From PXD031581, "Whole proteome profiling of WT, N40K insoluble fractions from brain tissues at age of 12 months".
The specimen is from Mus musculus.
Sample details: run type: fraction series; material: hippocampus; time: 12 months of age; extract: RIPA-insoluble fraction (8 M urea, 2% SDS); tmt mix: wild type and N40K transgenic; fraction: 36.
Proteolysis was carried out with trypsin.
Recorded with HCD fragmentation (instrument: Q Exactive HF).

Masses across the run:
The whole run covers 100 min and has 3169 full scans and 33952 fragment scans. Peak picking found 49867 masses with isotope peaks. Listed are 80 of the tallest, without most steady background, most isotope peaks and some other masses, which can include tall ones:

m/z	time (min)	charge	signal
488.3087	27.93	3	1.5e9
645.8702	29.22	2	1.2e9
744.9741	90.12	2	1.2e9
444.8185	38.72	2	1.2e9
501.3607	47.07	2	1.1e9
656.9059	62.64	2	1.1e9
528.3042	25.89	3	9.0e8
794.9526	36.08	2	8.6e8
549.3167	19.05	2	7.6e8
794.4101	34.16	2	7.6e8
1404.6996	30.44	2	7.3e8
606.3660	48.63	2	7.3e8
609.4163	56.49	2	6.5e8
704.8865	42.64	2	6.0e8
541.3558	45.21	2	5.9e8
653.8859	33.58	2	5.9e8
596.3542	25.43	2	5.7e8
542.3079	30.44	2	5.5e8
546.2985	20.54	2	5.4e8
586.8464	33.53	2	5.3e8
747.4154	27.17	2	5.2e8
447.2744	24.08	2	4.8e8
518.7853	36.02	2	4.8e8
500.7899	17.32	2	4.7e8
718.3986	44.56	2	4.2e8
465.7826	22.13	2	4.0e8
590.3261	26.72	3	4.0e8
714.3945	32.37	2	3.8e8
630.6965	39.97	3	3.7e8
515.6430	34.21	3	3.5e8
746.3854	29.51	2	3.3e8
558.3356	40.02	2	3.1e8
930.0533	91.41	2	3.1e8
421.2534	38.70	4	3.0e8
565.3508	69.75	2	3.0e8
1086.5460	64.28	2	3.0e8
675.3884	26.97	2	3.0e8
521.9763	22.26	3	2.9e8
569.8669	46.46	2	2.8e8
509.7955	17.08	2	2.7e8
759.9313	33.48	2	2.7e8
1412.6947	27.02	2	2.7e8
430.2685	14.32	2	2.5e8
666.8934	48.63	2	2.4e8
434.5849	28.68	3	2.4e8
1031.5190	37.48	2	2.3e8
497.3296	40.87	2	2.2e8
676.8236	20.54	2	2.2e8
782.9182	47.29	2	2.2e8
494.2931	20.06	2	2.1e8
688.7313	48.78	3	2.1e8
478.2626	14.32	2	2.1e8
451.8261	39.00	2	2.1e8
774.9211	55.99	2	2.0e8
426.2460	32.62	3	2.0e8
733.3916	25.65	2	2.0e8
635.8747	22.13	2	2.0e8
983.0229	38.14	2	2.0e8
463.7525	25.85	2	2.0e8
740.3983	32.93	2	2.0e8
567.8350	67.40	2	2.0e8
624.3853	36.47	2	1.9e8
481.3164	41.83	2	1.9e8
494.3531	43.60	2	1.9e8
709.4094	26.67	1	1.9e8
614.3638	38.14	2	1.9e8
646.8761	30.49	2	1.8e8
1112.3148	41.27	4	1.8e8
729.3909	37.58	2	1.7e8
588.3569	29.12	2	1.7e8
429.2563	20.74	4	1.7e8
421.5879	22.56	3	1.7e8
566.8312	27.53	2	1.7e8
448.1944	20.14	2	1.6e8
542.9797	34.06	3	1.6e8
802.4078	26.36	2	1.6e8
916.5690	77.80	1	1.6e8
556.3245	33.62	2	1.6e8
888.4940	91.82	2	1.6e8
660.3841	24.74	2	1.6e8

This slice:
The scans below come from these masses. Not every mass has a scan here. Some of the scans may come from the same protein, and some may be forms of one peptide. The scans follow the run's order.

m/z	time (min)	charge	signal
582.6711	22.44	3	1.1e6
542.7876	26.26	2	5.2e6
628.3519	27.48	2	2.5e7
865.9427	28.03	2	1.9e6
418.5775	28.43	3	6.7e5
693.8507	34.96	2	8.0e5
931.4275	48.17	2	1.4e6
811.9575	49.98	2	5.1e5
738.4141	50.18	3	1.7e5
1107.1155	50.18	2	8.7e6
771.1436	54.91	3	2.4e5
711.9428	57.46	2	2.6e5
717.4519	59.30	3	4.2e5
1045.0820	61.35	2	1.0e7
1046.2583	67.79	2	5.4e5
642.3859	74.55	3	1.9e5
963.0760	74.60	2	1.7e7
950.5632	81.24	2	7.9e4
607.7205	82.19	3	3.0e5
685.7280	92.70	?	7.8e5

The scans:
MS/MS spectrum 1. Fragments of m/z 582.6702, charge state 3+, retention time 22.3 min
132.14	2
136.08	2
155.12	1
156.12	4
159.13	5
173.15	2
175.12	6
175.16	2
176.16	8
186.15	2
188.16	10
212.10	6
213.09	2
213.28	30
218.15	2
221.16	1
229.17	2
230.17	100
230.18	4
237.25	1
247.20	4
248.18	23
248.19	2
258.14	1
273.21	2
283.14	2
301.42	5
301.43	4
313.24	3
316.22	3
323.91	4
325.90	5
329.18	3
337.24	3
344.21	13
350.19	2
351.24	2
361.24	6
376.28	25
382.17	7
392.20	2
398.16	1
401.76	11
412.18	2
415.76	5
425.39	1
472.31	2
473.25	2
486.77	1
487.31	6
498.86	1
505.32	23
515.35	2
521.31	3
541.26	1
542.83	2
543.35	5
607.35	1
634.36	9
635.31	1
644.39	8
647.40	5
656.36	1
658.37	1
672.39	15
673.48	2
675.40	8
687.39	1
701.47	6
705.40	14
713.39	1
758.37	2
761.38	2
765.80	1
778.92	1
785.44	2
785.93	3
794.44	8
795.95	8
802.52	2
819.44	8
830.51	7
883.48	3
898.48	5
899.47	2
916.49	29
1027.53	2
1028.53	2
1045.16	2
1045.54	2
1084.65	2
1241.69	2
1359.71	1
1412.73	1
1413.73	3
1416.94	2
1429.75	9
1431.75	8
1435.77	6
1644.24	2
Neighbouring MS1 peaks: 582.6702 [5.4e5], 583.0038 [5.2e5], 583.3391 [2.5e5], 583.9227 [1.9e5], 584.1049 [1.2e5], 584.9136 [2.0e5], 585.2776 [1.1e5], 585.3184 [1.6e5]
Plausible peptides:
  [TMT6plex]-NK[TMT6plex]EPNAEEK[TMT6plex] | high
Source protein: DnaJ homolog subfamily B member 5 (Dnajb5, O89114)
Fragment assignments: 376.28 -> y1, 505.32 -> y2, 634.36 -> y3, 705.40 -> y4, 819.44 -> y5, 916.49 -> y6, 1045.54 -> y7, 344.21 -> b1, 701.47 -> b2, 351.24 -> b2^2, 830.51 -> b3, 415.76 -> b3^2, 521.31 -> b5^2, 1241.69 -> b7, 487.31 -> y2-H2O, 687.39 -> y4-H2O, 898.48 -> y6-H2O, 899.47 -> y6-NH3, 1027.53 -> y7-H2O, 316.22 -> a1, 673.48 -> a2, 802.52 -> a3, 283.14 -> int(PNA), 412.18 -> int(EPNA), 230.17 -> whole tag, 1028.53 -> y7-H2O 13C

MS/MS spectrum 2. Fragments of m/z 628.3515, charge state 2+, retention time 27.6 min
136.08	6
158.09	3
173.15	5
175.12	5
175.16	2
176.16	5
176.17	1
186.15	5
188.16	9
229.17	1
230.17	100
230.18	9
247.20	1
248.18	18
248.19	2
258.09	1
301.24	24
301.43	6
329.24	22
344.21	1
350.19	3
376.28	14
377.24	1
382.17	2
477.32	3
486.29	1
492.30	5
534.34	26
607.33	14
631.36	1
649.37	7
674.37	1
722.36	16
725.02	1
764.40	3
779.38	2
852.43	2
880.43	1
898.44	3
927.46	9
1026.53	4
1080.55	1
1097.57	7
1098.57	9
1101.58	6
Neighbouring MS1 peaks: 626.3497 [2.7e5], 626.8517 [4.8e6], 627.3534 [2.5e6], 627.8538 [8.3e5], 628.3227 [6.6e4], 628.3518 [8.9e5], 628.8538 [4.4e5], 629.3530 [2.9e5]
Plausible peptides:
  [TMT6plex]-VYDDGTK[TMT6plex] | high
Source protein: Isoform 7 of PALM2-AKAP2 fusion protein (Pakap, O54931-7)
Fragment assignments: 376.28 -> y1, 477.32 -> y2, 534.34 -> y3, 649.37 -> y4, 764.40 -> y5, 927.46 -> y6, 329.24 -> b1, 492.30 -> b2, 607.33 -> b3, 722.36 -> b4, 779.38 -> b5, 880.43 -> b6, 631.36 -> y4-H2O, 301.24 -> a1, 852.43 -> a6, 136.08 -> immonium Y, 230.17 -> whole tag

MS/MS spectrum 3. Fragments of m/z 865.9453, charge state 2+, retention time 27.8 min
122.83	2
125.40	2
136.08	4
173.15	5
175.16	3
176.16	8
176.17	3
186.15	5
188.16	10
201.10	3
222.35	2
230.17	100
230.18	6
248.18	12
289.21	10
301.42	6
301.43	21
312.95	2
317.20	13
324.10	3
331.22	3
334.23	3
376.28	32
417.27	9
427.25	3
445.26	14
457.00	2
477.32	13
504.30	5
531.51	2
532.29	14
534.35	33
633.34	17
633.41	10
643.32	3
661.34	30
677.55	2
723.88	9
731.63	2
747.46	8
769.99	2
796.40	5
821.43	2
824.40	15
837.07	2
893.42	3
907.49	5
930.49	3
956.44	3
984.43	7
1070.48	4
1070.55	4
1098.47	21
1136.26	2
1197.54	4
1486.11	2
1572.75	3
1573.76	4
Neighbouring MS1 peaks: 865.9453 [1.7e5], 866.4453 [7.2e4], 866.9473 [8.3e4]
Plausible peptides:
  [TMT6plex]-SQSEYC[Carbamidomethyl]NVGTK[TMT6plex] | high
Source protein: WD repeat and FYVE domain-containing protein 3 (Wdfy3, Q6VNB8)
Fragment assignments: 376.28 -> y1, 477.32 -> y2, 534.35 -> y3, 633.41 -> y4, 747.46 -> y5, 907.49 -> y6, 1070.55 -> y7, 317.20 -> b1, 445.26 -> b2, 532.29 -> b3, 661.34 -> b4, 824.40 -> b5, 984.43 -> b6, 1098.47 -> b7, 1197.54 -> b8, 427.25 -> b2-H2O, 643.32 -> b4-H2O, 289.21 -> a1, 417.27 -> a2, 504.30 -> a3, 633.34 -> a4, 796.40 -> a5, 956.44 -> a6, 1070.48 -> a7, 324.10 -> int(YC[Carbamidomethyl]), 136.08 -> immonium Y, 230.17 -> whole tag

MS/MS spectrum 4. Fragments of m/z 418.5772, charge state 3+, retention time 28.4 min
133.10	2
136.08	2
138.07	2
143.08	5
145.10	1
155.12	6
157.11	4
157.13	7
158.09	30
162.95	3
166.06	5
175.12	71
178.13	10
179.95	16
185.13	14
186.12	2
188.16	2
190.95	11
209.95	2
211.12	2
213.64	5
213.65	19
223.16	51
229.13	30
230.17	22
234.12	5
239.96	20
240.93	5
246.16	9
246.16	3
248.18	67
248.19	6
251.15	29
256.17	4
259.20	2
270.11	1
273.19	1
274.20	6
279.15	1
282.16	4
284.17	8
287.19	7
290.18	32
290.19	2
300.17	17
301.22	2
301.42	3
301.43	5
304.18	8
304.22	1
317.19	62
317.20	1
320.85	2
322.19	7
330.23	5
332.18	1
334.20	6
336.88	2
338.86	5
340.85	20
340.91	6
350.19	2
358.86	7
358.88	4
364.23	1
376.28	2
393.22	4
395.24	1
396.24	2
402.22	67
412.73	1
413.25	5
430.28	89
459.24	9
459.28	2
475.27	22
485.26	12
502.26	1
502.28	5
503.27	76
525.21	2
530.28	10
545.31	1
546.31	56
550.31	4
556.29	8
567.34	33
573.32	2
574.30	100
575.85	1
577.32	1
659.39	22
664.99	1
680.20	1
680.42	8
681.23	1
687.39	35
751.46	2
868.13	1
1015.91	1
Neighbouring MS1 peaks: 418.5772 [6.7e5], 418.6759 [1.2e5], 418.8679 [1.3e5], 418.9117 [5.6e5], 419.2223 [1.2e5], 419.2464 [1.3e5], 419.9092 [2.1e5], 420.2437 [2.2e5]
Plausible peptides:
  [TMT6plex]-GDTALHIAAR | high
Source protein: Ankyrin repeat domain-containing protein 27 (Ankrd27, Q3UMR0)
Fragment assignments: 175.12 -> y1, 246.16 -> y2, 317.19 -> y3, 430.28 -> y4, 567.34 -> y5, 284.17 -> y5^2, 680.42 -> y6, 751.46 -> y7, 287.19 -> b1, 402.22 -> b2, 503.27 -> b3, 574.30 -> b4, 687.39 -> b5, 412.73 -> b6^2, 157.11 -> y1-H2O, 158.09 -> y1-NH3, 229.13 -> y2-NH3, 300.17 -> y3-NH3, 413.25 -> y4-NH3, 550.31 -> y5-NH3, 485.26 -> b3-H2O, 556.29 -> b4-H2O, 259.20 -> a1, 475.27 -> a3, 546.31 -> a4, 659.39 -> a5, 143.08 -> int(AA), 157.13 -> int(AL-CO), 185.13 -> int(AL), 223.16 -> int(LH-CO), 251.15 -> int(LH), 256.17 -> int(IAA), 322.19 -> int(ALH), 364.23 -> int(LHI), 393.22 -> int(HIAA), 230.17 -> whole tag

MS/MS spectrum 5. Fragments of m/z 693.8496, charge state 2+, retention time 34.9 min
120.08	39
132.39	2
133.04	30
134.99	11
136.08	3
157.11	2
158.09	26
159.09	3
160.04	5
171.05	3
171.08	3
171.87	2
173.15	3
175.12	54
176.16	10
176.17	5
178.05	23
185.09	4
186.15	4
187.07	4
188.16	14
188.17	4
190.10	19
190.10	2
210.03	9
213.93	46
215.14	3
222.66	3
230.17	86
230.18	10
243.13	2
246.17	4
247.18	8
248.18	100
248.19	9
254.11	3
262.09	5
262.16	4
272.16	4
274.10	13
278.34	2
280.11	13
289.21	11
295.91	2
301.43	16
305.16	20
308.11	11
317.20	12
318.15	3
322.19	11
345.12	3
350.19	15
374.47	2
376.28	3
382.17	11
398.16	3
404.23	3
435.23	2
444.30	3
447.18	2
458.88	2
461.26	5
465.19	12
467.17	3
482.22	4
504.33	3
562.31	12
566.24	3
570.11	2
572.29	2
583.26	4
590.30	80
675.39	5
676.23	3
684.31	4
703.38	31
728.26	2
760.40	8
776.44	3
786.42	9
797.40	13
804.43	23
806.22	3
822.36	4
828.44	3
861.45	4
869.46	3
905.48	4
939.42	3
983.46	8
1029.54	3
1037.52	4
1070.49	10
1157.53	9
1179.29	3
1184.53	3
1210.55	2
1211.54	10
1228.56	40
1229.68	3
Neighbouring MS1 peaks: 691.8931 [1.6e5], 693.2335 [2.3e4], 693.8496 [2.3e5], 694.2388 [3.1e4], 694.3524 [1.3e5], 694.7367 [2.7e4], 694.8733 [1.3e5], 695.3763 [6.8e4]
Plausible peptides:
  [TMT6plex]-SSGELTTC[Carbamidomethyl]FR | high
Source protein: Collagen and calcium-binding EGF domain-containing protein 1 (Ccbe1, Q3MI99)
Fragment assignments: 175.12 -> y1, 322.19 -> y2, 482.22 -> y3, 583.26 -> y4, 684.31 -> y5, 797.40 -> y6, 983.46 -> y8, 1070.49 -> y9, 317.20 -> b1, 404.23 -> b2, 461.26 -> b3, 590.30 -> b4, 703.38 -> b5, 804.43 -> b6, 905.48 -> b7, 157.11 -> y1-H2O, 158.09 -> y1-NH3, 305.16 -> y2-NH3, 465.19 -> y3-NH3, 566.24 -> y4-NH3, 572.29 -> b4-H2O, 786.42 -> b6-H2O, 289.21 -> a1, 562.31 -> a4, 675.39 -> a5, 776.44 -> a6, 274.10 -> int(SGE), 120.08 -> immonium F, 133.04 -> immonium C(cam), 230.17 -> whole tag

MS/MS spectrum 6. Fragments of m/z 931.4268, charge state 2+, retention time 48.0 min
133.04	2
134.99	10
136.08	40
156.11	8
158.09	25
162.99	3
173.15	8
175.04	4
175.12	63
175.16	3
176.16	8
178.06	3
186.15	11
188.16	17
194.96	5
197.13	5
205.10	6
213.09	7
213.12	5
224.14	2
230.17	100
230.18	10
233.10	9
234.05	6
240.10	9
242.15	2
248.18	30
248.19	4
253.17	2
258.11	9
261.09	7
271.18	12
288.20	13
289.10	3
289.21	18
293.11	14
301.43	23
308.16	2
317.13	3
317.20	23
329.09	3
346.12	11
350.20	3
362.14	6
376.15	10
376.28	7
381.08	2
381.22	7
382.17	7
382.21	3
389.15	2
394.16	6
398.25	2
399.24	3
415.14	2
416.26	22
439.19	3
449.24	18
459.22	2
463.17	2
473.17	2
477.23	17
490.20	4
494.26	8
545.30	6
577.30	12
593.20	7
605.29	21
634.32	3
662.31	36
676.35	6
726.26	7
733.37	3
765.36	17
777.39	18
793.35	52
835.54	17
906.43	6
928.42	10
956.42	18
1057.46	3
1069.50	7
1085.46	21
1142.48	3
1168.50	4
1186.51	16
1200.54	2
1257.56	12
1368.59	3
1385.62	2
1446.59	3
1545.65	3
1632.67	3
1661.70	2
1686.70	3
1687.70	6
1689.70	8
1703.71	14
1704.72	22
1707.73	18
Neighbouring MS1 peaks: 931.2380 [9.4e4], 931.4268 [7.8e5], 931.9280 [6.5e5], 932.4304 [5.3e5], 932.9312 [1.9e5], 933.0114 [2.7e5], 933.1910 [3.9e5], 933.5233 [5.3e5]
Plausible peptides:
  [TMT6plex]-SC[Carbamidomethyl]QGMYETMEQLR | high
Source protein: TBC1 domain family member 10B (Tbc1d10b, Q8BHL3)
Fragment assignments: 175.12 -> y1, 288.20 -> y2, 416.26 -> y3, 545.30 -> y4, 676.35 -> y5, 777.39 -> y6, 906.43 -> y7, 1069.50 -> y8, 1200.54 -> y9, 1257.56 -> y10, 1385.62 -> y11, 1545.65 -> y12, 317.20 -> b1, 477.23 -> b2, 605.29 -> b3, 662.31 -> b4, 793.35 -> b5, 956.42 -> b6, 1085.46 -> b7, 1186.51 -> b8, 1446.59 -> b10, 158.09 -> y1-NH3, 271.18 -> y2-NH3, 398.25 -> y3-H2O, 399.24 -> y3-NH3, 1368.59 -> y11-NH3, 459.22 -> b2-H2O, 1168.50 -> b8-H2O, 289.21 -> a1, 449.24 -> a2, 577.30 -> a3, 634.32 -> a4, 765.36 -> a5, 928.42 -> a6, 1057.46 -> a7, 205.10 -> int(TM-CO), 233.10 -> int(TM), 240.10 -> int(EQ-H2O), 242.15 -> int(QL), 258.11 -> int(EQ), 261.09 -> int(ME), 289.10 -> int(C[Carbamidomethyl]Q), 293.11 -> int(YE), 317.13 -> int(QGM), 346.12 -> int(C[Carbamidomethyl]QG), 362.14 -> int(ETM), 376.15 -> int(YET-H2O), 389.15 -> int(MEQ), 394.16 -> int(YET), 490.20 -> int(TMEQ), 133.04 -> immonium C(cam), 136.08 -> immonium Y, 230.17 -> whole tag

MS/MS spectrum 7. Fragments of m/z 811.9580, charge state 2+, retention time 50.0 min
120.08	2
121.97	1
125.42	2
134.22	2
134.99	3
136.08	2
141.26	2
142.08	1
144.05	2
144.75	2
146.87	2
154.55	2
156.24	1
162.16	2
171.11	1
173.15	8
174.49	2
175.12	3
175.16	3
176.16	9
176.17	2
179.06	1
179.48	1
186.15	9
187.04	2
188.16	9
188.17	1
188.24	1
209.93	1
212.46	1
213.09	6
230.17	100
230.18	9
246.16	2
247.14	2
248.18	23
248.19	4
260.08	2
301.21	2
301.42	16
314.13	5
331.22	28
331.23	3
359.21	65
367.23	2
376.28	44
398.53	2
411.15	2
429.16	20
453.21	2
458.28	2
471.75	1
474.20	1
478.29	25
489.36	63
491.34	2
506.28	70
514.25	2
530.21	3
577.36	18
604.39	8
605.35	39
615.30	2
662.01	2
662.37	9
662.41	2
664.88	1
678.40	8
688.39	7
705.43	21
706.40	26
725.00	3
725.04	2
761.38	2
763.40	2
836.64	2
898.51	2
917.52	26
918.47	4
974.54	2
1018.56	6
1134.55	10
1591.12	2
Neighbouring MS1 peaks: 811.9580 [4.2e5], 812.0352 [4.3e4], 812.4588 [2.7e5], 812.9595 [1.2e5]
Plausible peptides:
  [TMT6plex]-EFVTPDTDIK[TMT6plex] | high
Source protein: Nck-associated protein 1-like (Nckap1l, Q8K1X4)
Fragment assignments: 376.28 -> y1, 489.36 -> y2, 604.39 -> y3, 705.43 -> y4, 917.52 -> y6, 1018.56 -> y7, 359.21 -> b1, 506.28 -> b2, 605.35 -> b3, 706.40 -> b4, 918.47 -> b6, 1134.55 -> b8, 688.39 -> b4-H2O, 331.22 -> a1, 478.29 -> a2, 577.36 -> a3, 678.40 -> a4, 213.09 -> int(PD), 247.14 -> int(FV), 314.13 -> int(TPD), 429.16 -> int(PDTD), 120.08 -> immonium F, 230.17 -> whole tag

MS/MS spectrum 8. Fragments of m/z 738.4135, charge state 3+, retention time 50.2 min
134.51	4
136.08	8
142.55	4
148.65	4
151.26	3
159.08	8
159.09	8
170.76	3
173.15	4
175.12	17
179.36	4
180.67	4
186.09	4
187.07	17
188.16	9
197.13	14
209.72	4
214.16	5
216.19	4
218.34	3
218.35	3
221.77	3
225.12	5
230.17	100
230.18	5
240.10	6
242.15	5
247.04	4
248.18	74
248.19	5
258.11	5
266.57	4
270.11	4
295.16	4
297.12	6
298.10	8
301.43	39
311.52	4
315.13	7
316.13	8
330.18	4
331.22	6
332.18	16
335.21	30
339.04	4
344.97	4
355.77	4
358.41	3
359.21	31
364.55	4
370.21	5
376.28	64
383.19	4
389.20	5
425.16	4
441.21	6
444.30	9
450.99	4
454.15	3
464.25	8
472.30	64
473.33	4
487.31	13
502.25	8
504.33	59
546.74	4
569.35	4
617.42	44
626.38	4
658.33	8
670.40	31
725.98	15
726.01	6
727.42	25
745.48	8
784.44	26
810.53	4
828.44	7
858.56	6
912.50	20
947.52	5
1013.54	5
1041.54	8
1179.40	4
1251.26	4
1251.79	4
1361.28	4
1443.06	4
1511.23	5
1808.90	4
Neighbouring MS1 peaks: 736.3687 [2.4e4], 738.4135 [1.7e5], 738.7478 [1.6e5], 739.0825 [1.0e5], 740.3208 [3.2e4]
Plausible peptides:
  [TMT6plex]-ELPTGGQEGEQLQLQK[TMT6plex] | high
Source protein: Synaptosomal-associated protein 47 (Snap47, Q8R570)
Fragment assignments: 376.28 -> y1, 504.33 -> y2, 617.42 -> y3, 745.48 -> y4, 858.56 -> y5, 359.21 -> b1, 472.30 -> b2, 569.35 -> b3, 670.40 -> b4, 727.42 -> b5, 784.44 -> b6, 912.50 -> b7, 1041.54 -> b8, 487.31 -> y2-NH3, 331.22 -> a1, 444.30 -> a2, 1013.54 -> a8, 297.12 -> int(GQE-H2O), 315.13 -> int(GQE), 370.21 -> int(QLQ), 441.21 -> int(PTGGQ), 230.17 -> whole tag

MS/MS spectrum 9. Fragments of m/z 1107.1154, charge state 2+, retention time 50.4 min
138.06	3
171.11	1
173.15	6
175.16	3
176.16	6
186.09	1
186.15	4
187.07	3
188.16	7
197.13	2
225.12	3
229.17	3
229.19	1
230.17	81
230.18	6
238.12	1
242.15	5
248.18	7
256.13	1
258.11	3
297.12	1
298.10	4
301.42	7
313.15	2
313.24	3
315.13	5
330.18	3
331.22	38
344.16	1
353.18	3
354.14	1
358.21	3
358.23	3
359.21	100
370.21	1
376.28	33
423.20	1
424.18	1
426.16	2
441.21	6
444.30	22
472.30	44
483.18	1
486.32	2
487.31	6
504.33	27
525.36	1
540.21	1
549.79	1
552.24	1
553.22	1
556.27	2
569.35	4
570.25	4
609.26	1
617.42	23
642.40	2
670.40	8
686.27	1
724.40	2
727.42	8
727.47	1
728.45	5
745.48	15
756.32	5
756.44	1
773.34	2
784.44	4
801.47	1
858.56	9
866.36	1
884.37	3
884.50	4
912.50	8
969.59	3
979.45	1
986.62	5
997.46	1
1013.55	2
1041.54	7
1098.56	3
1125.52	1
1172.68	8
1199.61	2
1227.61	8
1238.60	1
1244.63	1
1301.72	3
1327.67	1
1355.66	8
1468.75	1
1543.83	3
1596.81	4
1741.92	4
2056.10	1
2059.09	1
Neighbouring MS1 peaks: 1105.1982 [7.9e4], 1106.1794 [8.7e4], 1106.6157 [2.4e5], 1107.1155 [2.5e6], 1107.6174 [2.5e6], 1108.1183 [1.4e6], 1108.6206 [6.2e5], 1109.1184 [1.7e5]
Same neutral mass as scan 8, at another charge and at about the same time. Shared peaks include that scan's b6, b7, b8, y1, y2, y3, y4 and y5.
Plausible peptides:
  [TMT6plex]-ELPTGGQEGEQLQLQK[TMT6plex] | high
Source protein: Synaptosomal-associated protein 47 (Snap47, Q8R570)
Fragment assignments: 376.28 -> y1, 504.33 -> y2, 617.42 -> y3, 745.48 -> y4, 858.56 -> y5, 986.62 -> y6, 1172.68 -> y8, 1301.72 -> y9, 1543.83 -> y12, 1741.92 -> y14, 359.21 -> b1, 472.30 -> b2, 569.35 -> b3, 670.40 -> b4, 727.42 -> b5, 784.44 -> b6, 912.50 -> b7, 1041.54 -> b8, 1098.56 -> b9, 1227.61 -> b10, 1355.66 -> b11, 1468.75 -> b12, 1596.81 -> b13, 486.32 -> y2-H2O, 487.31 -> y2-NH3, 727.47 -> y4-H2O, 728.45 -> y4-NH3, 969.59 -> y6-NH3, 331.22 -> a1, 444.30 -> a2, 642.40 -> a4, 756.44 -> a6, 884.50 -> a7, 1013.55 -> a8, 1199.61 -> a10, 1327.67 -> a11, 186.09 -> int(GQ), 187.07 -> int(EG), 238.12 -> int(PTG-H2O), 242.15 -> int(QL), 256.13 -> int(PTG), 258.11 -> int(QE), 297.12 -> int(GQE-H2O), 313.15 -> int(PTGG), 315.13 -> int(GQE), 344.16 -> int(TGGQ), 370.21 -> int(QLQ), 441.21 -> int(PTGGQ), 570.25 -> int(PTGGQE), 230.17 -> whole tag

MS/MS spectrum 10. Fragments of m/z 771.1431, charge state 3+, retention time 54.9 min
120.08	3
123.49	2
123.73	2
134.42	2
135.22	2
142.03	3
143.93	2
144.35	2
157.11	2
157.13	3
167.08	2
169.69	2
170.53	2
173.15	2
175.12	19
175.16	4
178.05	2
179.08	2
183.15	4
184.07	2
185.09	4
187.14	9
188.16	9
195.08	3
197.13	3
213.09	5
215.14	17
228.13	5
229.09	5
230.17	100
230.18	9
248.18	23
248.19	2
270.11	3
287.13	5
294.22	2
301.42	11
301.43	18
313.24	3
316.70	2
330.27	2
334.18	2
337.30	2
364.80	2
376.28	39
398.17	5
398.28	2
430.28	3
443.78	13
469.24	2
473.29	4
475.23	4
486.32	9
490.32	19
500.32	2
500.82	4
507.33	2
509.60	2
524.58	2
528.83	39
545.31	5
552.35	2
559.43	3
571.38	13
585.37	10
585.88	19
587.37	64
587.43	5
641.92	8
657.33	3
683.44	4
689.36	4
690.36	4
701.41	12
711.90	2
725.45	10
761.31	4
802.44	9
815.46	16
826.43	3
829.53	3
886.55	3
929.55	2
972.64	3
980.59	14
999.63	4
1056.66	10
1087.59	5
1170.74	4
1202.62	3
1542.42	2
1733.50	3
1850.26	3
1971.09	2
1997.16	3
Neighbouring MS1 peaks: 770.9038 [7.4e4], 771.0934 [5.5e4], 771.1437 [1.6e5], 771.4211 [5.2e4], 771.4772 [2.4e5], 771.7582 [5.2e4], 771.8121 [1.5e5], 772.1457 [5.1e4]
Plausible peptides:
  [TMT6plex]-K[TMT6plex]QNGIGILTLNNPNK[TMT6plex] | high
Source protein: Ethylmalonyl-CoA decarboxylase (Echdc1, Q9D9V3)
Fragment assignments: 376.28 -> y1, 490.32 -> y2, 587.37 -> y3, 701.41 -> y4, 815.46 -> y5, 587.43 -> b1, 294.22 -> b1^2, 829.53 -> b3, 886.55 -> b4, 443.78 -> b4^2, 999.63 -> b5, 500.32 -> b5^2, 1056.66 -> b6, 528.83 -> b6^2, 585.37 -> b7^2, 641.92 -> b8^2, 473.29 -> y2-NH3, 683.44 -> b9-H2O^2, 559.43 -> a1, 228.13 -> int(GIG), 230.17 -> whole tag

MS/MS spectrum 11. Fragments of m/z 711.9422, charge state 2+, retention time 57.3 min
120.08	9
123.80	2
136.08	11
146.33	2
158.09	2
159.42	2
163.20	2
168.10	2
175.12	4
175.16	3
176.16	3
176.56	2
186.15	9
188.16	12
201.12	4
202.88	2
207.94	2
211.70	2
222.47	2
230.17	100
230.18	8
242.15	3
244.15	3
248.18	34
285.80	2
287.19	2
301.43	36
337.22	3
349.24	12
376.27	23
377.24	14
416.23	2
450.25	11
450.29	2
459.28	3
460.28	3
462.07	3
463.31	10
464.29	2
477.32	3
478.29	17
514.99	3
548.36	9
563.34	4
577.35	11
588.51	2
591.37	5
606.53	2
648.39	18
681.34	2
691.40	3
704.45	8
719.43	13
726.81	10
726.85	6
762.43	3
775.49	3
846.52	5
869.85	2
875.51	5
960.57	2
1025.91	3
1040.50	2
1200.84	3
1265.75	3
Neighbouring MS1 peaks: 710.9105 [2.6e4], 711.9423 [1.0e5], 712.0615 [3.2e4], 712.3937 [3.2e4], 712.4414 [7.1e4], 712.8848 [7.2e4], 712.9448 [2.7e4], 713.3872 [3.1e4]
Plausible peptides:
  [TMT6plex]-FTVAALQSK[TMT6plex] | high
Source protein: ORC ubiquitin ligase 1 (Obi1, Q8K2Y0)
Fragment assignments: 376.27 -> y1, 463.31 -> y2, 591.37 -> y3, 704.45 -> y4, 775.49 -> y5, 846.52 -> y6, 377.24 -> b1, 478.29 -> b2, 577.35 -> b3, 648.39 -> b4, 719.43 -> b5, 960.57 -> b7, 464.29 -> y7-H2O^2, 460.28 -> b2-H2O, 349.24 -> a1, 450.29 -> a2, 242.15 -> int(VAA), 120.08 -> immonium F, 230.17 -> whole tag

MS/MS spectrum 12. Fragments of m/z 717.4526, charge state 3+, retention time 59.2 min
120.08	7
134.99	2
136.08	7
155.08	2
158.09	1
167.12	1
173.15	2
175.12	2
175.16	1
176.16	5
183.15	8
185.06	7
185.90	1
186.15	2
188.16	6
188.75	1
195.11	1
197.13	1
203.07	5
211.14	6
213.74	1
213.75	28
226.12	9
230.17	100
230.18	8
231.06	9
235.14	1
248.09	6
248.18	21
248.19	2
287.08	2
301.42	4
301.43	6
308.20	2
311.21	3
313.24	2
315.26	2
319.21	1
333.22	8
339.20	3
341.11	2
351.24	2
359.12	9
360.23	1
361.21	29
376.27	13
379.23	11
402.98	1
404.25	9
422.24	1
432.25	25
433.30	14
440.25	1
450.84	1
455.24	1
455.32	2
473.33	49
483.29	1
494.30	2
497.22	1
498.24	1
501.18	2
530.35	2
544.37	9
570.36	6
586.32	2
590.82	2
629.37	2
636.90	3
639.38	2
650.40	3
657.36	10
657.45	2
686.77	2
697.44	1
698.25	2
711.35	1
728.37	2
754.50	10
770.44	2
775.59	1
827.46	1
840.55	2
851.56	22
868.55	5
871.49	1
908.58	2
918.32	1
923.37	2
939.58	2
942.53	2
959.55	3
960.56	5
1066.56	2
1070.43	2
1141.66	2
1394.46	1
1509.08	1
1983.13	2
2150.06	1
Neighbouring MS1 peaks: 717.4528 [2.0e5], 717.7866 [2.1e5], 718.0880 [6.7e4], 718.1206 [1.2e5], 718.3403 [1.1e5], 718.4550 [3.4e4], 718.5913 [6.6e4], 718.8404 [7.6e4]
Plausible peptides:
  [TMT6plex]-MAPGALTAK[TMT6plex]PPLAPK[TMT6plex] | high
Source protein: TBC1 domain family member 10B (Tbc1d10b, Q8BHL3)
Fragment assignments: 376.27 -> y1, 473.33 -> y2, 544.37 -> y3, 657.45 -> y4, 754.50 -> y5, 851.56 -> y6, 361.21 -> b1, 432.25 -> b2, 586.32 -> b4, 657.36 -> b5, 770.44 -> b6, 871.49 -> b7, 942.53 -> b8, 650.40 -> b9^2, 455.32 -> y2-H2O, 333.22 -> a1, 404.25 -> a2, 629.37 -> a5, 226.12 -> int(APG), 308.20 -> int(PPL), 339.20 -> int(PGAL), 379.23 -> int(PPLA), 440.25 -> int(PGALT), 530.35 -> int(TAK[TMT6plex]), 230.17 -> whole tag

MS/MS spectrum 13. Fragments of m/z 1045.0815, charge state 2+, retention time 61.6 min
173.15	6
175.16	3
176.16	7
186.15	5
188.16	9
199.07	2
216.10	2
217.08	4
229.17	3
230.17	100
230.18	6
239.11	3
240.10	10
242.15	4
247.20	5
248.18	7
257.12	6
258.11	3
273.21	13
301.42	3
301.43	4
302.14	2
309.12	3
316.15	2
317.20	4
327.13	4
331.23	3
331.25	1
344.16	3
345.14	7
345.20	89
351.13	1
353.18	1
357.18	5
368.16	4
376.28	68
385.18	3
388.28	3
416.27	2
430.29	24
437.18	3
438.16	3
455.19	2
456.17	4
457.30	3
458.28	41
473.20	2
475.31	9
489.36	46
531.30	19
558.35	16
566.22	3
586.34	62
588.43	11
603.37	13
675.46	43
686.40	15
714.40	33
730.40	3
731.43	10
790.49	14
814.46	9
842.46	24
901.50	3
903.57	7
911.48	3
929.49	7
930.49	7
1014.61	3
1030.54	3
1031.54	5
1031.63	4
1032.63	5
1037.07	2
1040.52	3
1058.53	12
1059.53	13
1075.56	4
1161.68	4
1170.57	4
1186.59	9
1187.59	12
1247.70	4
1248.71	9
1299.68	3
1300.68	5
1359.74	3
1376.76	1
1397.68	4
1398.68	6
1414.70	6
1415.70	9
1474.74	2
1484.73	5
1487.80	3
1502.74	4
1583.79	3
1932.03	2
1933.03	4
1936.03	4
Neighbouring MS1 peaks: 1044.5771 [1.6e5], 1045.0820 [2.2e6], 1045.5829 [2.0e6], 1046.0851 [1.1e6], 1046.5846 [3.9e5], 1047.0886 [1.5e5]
Plausible peptides:
  [TMT6plex]-DLQQQSEQLDSVLK[TMT6plex] | high
Source protein: Synaptosomal-associated protein 47 (Snap47, Q8R570)
Fragment assignments: 376.28 -> y1, 489.36 -> y2, 588.43 -> y3, 675.46 -> y4, 790.49 -> y5, 903.57 -> y6, 1031.63 -> y7, 1247.70 -> y9, 345.20 -> b1, 458.28 -> b2, 586.34 -> b3, 714.40 -> b4, 842.46 -> b5, 929.49 -> b6, 1058.53 -> b7, 1186.59 -> b8, 1299.68 -> b9, 1414.70 -> b10, 1014.61 -> y7-NH3, 911.48 -> b6-H2O, 1040.52 -> b7-H2O, 1397.68 -> b10-NH3, 317.20 -> a1, 430.29 -> a2, 558.35 -> a3, 686.40 -> a4, 814.46 -> a5, 901.50 -> a6, 1030.54 -> a7, 199.07 -> int(SE-H2O), 216.10 -> int(QS), 217.08 -> int(SE), 240.10 -> int(EQ-H2O), 242.15 -> int(LQ), 257.12 -> int(QQ), 258.11 -> int(EQ), 302.14 -> int(DSV), 316.15 -> int(LDS), 327.13 -> int(QSE-H2O), 344.16 -> int(QQS), 345.14 -> int(QSE), 357.18 -> int(QLD), 385.18 -> int(QQQ), 473.20 -> int(QQSE), 230.17 -> whole tag, 930.49 -> b6 13C, 1032.63 -> y7 13C, 1059.53 -> b7 13C, 1187.59 -> b8 13C, 1398.68 -> b10-NH3 13C, 1415.70 -> b10 13C

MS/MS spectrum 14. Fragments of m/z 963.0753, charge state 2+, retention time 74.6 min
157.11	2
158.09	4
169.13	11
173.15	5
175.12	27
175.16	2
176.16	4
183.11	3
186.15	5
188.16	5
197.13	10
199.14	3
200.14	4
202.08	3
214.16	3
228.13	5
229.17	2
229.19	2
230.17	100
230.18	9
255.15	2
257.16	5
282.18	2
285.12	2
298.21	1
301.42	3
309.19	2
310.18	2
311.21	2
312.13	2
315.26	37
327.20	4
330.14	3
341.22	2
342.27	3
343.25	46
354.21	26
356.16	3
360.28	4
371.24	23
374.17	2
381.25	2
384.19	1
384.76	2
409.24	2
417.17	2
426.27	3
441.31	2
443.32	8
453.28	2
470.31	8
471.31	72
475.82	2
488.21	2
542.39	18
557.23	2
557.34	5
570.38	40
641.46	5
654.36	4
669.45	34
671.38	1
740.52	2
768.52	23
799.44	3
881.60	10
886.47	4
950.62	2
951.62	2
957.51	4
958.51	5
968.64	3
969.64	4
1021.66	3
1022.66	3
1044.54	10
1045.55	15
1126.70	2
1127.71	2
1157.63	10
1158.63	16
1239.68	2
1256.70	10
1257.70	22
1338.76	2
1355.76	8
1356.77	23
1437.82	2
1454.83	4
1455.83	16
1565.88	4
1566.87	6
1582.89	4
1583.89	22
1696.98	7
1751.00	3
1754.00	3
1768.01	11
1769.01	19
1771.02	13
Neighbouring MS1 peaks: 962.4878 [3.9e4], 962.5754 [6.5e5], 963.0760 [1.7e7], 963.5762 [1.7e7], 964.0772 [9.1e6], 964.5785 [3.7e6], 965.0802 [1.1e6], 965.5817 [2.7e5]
Plausible peptides:
  [TMT6plex]-IQVVVLSASGANSVPVR | high
Source protein: Basement membrane-specific heparan sulfate proteoglycan core protein (Hspg2, E9PZ16)
Fragment assignments: 175.12 -> y1, 371.24 -> y3, 470.31 -> y4, 557.34 -> y5, 671.38 -> y6, 799.44 -> y8, 886.47 -> y9, 957.51 -> y10, 1044.54 -> y11, 1157.63 -> y12, 1256.70 -> y13, 1355.76 -> y14, 1454.83 -> y15, 1582.89 -> y16, 343.25 -> b1, 471.31 -> b2, 570.38 -> b3, 669.45 -> b4, 768.52 -> b5, 881.60 -> b6, 968.64 -> b7, 1126.70 -> b9, 1455.83 -> b13, 157.11 -> y1-H2O, 158.09 -> y1-NH3, 257.16 -> y2-NH3, 354.21 -> y3-NH3, 453.28 -> y4-NH3, 654.36 -> y6-NH3, 950.62 -> b7-H2O, 1021.66 -> b8-H2O, 1437.82 -> b13-H2O, 315.26 -> a1, 443.32 -> a2, 542.39 -> a3, 641.46 -> a4, 740.52 -> a5, 169.13 -> int(VP-CO), 197.13 -> int(VP), 199.14 -> int(VV), 200.14 -> int(QV-CO), 202.08 -> int(NS), 228.13 -> int(QV), 298.21 -> int(VVV), 327.20 -> int(QVV), 330.14 -> int(SGAN), 426.27 -> int(QVVV), 230.17 -> whole tag, 951.62 -> b7-H2O 13C, 958.51 -> y10 13C, 1022.66 -> b8-H2O 13C, 1127.71 -> b9 13C

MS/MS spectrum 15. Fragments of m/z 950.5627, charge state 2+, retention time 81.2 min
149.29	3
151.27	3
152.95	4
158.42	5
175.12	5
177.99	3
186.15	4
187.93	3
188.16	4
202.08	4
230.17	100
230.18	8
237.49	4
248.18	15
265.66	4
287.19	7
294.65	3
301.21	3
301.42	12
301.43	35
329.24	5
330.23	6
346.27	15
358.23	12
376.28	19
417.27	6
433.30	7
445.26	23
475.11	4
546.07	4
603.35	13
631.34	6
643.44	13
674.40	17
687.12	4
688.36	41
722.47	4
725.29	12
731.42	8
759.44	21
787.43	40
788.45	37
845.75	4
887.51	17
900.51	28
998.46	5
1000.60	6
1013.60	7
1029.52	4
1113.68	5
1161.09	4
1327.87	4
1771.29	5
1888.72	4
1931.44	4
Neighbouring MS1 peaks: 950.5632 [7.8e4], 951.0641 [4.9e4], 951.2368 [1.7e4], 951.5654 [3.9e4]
Plausible peptides:
  [TMT6plex]-GASWGVLLVGGPGSGK[TMT6plex] | high
Source protein: Ankyrin repeat domain 50 (Ankrd50, F7BE84)
Fragment assignments: 376.28 -> y1, 433.30 -> y2, 674.40 -> y5, 731.42 -> y6, 788.45 -> y7, 887.51 -> y8, 1000.60 -> y9, 1113.68 -> y10, 287.19 -> b1, 358.23 -> b2, 445.26 -> b3, 631.34 -> b4, 688.36 -> b5, 787.43 -> b6, 900.51 -> b7, 1013.60 -> b8, 330.23 -> a2, 417.27 -> a3, 603.35 -> a4, 759.44 -> a6, 202.08 -> int(GSG), 230.17 -> whole tag

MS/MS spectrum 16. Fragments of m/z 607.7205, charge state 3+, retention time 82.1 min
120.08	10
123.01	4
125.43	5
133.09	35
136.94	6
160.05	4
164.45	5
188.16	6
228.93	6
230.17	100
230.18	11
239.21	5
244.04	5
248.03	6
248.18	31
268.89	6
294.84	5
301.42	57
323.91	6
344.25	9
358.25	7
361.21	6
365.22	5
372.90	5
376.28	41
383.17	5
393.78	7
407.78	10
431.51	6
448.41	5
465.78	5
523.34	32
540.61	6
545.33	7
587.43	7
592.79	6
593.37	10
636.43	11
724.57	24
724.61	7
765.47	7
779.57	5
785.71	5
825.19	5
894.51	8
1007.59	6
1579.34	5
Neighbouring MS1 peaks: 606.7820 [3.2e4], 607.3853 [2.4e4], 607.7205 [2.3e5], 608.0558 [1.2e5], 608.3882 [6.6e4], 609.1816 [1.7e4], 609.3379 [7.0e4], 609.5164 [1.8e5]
Plausible peptides:
  [TMT6plex]-K[TMT6plex]QVLEELFK[TMT6plex] | high
Source protein: WD repeat and FYVE domain-containing protein 3 (Wdfy3, Q6VNB8)
Fragment assignments: 376.28 -> y1, 523.34 -> y2, 636.43 -> y3, 765.47 -> y4, 894.51 -> y5, 1007.59 -> y6, 587.43 -> b1, 358.25 -> b2^2, 407.78 -> b3^2, 593.37 -> b6^2, 120.08 -> immonium F, 230.17 -> whole tag

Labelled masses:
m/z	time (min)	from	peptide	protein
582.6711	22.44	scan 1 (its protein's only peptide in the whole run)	[TMT6plex]-NK[TMT6plex]EPNAEEK[TMT6plex]	Dnajb5 (rests on one peptide)
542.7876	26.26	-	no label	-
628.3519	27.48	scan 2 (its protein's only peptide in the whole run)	[TMT6plex]-VYDDGTK[TMT6plex]	Pakap (rests on one peptide)
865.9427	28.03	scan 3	[TMT6plex]-SQSEYC[Carbamidomethyl]NVGTK[TMT6plex]	Wdfy3
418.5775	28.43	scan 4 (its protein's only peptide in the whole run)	[TMT6plex]-GDTALHIAAR	Ankrd27 (rests on one peptide)
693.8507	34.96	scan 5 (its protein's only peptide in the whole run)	[TMT6plex]-SSGELTTC[Carbamidomethyl]FR	Ccbe1 (rests on one peptide)
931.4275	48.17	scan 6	[TMT6plex]-SC[Carbamidomethyl]QGMYETMEQLR	Tbc1d10b
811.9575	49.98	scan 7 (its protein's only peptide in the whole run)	[TMT6plex]-EFVTPDTDIK[TMT6plex]	Nckap1l (rests on one peptide)
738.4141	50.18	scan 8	[TMT6plex]-ELPTGGQEGEQLQLQK[TMT6plex]	Snap47
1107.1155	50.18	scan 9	[TMT6plex]-ELPTGGQEGEQLQLQK[TMT6plex]	Snap47
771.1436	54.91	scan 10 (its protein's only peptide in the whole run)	[TMT6plex]-K[TMT6plex]QNGIGILTLNNPNK[TMT6plex]	Echdc1 (rests on one peptide)
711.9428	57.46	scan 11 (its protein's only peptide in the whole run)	[TMT6plex]-FTVAALQSK[TMT6plex]	Obi1 (rests on one peptide)
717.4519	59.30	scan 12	[TMT6plex]-MAPGALTAK[TMT6plex]PPLAPK[TMT6plex]	Tbc1d10b
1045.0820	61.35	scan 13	[TMT6plex]-DLQQQSEQLDSVLK[TMT6plex]	Snap47
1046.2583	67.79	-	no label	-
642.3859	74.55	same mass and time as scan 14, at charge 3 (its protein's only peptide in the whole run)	[TMT6plex]-IQVVVLSASGANSVPVR	Hspg2 (rests on one peptide)
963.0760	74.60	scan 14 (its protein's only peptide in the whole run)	[TMT6plex]-IQVVVLSASGANSVPVR	Hspg2 (rests on one peptide)
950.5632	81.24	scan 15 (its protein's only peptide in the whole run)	[TMT6plex]-GASWGVLLVGGPGSGK[TMT6plex]	Ankrd50 (rests on one peptide)
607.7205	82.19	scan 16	[TMT6plex]-K[TMT6plex]QVLEELFK[TMT6plex]	Wdfy3
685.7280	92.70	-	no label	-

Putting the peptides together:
- Scans 3 and 16: 2 peptides of WD repeat and FYVE domain-containing protein 3 (Wdfy3, Q6VNB8). These scans cover residues 1940-1950 and 2211-2219 of its 3508 residues.
- Scans 6 and 12: 2 peptides of TBC1 domain family member 10B (Tbc1d10b, Q8BHL3). These scans cover residues 144-158 and 558-570 of its 798 residues.
- Scans 8, 9 and 13: 2 peptides of Synaptosomal-associated protein 47 (Snap47, Q8R570). These scans cover residues 139-152 and 335-350 of its 413 residues.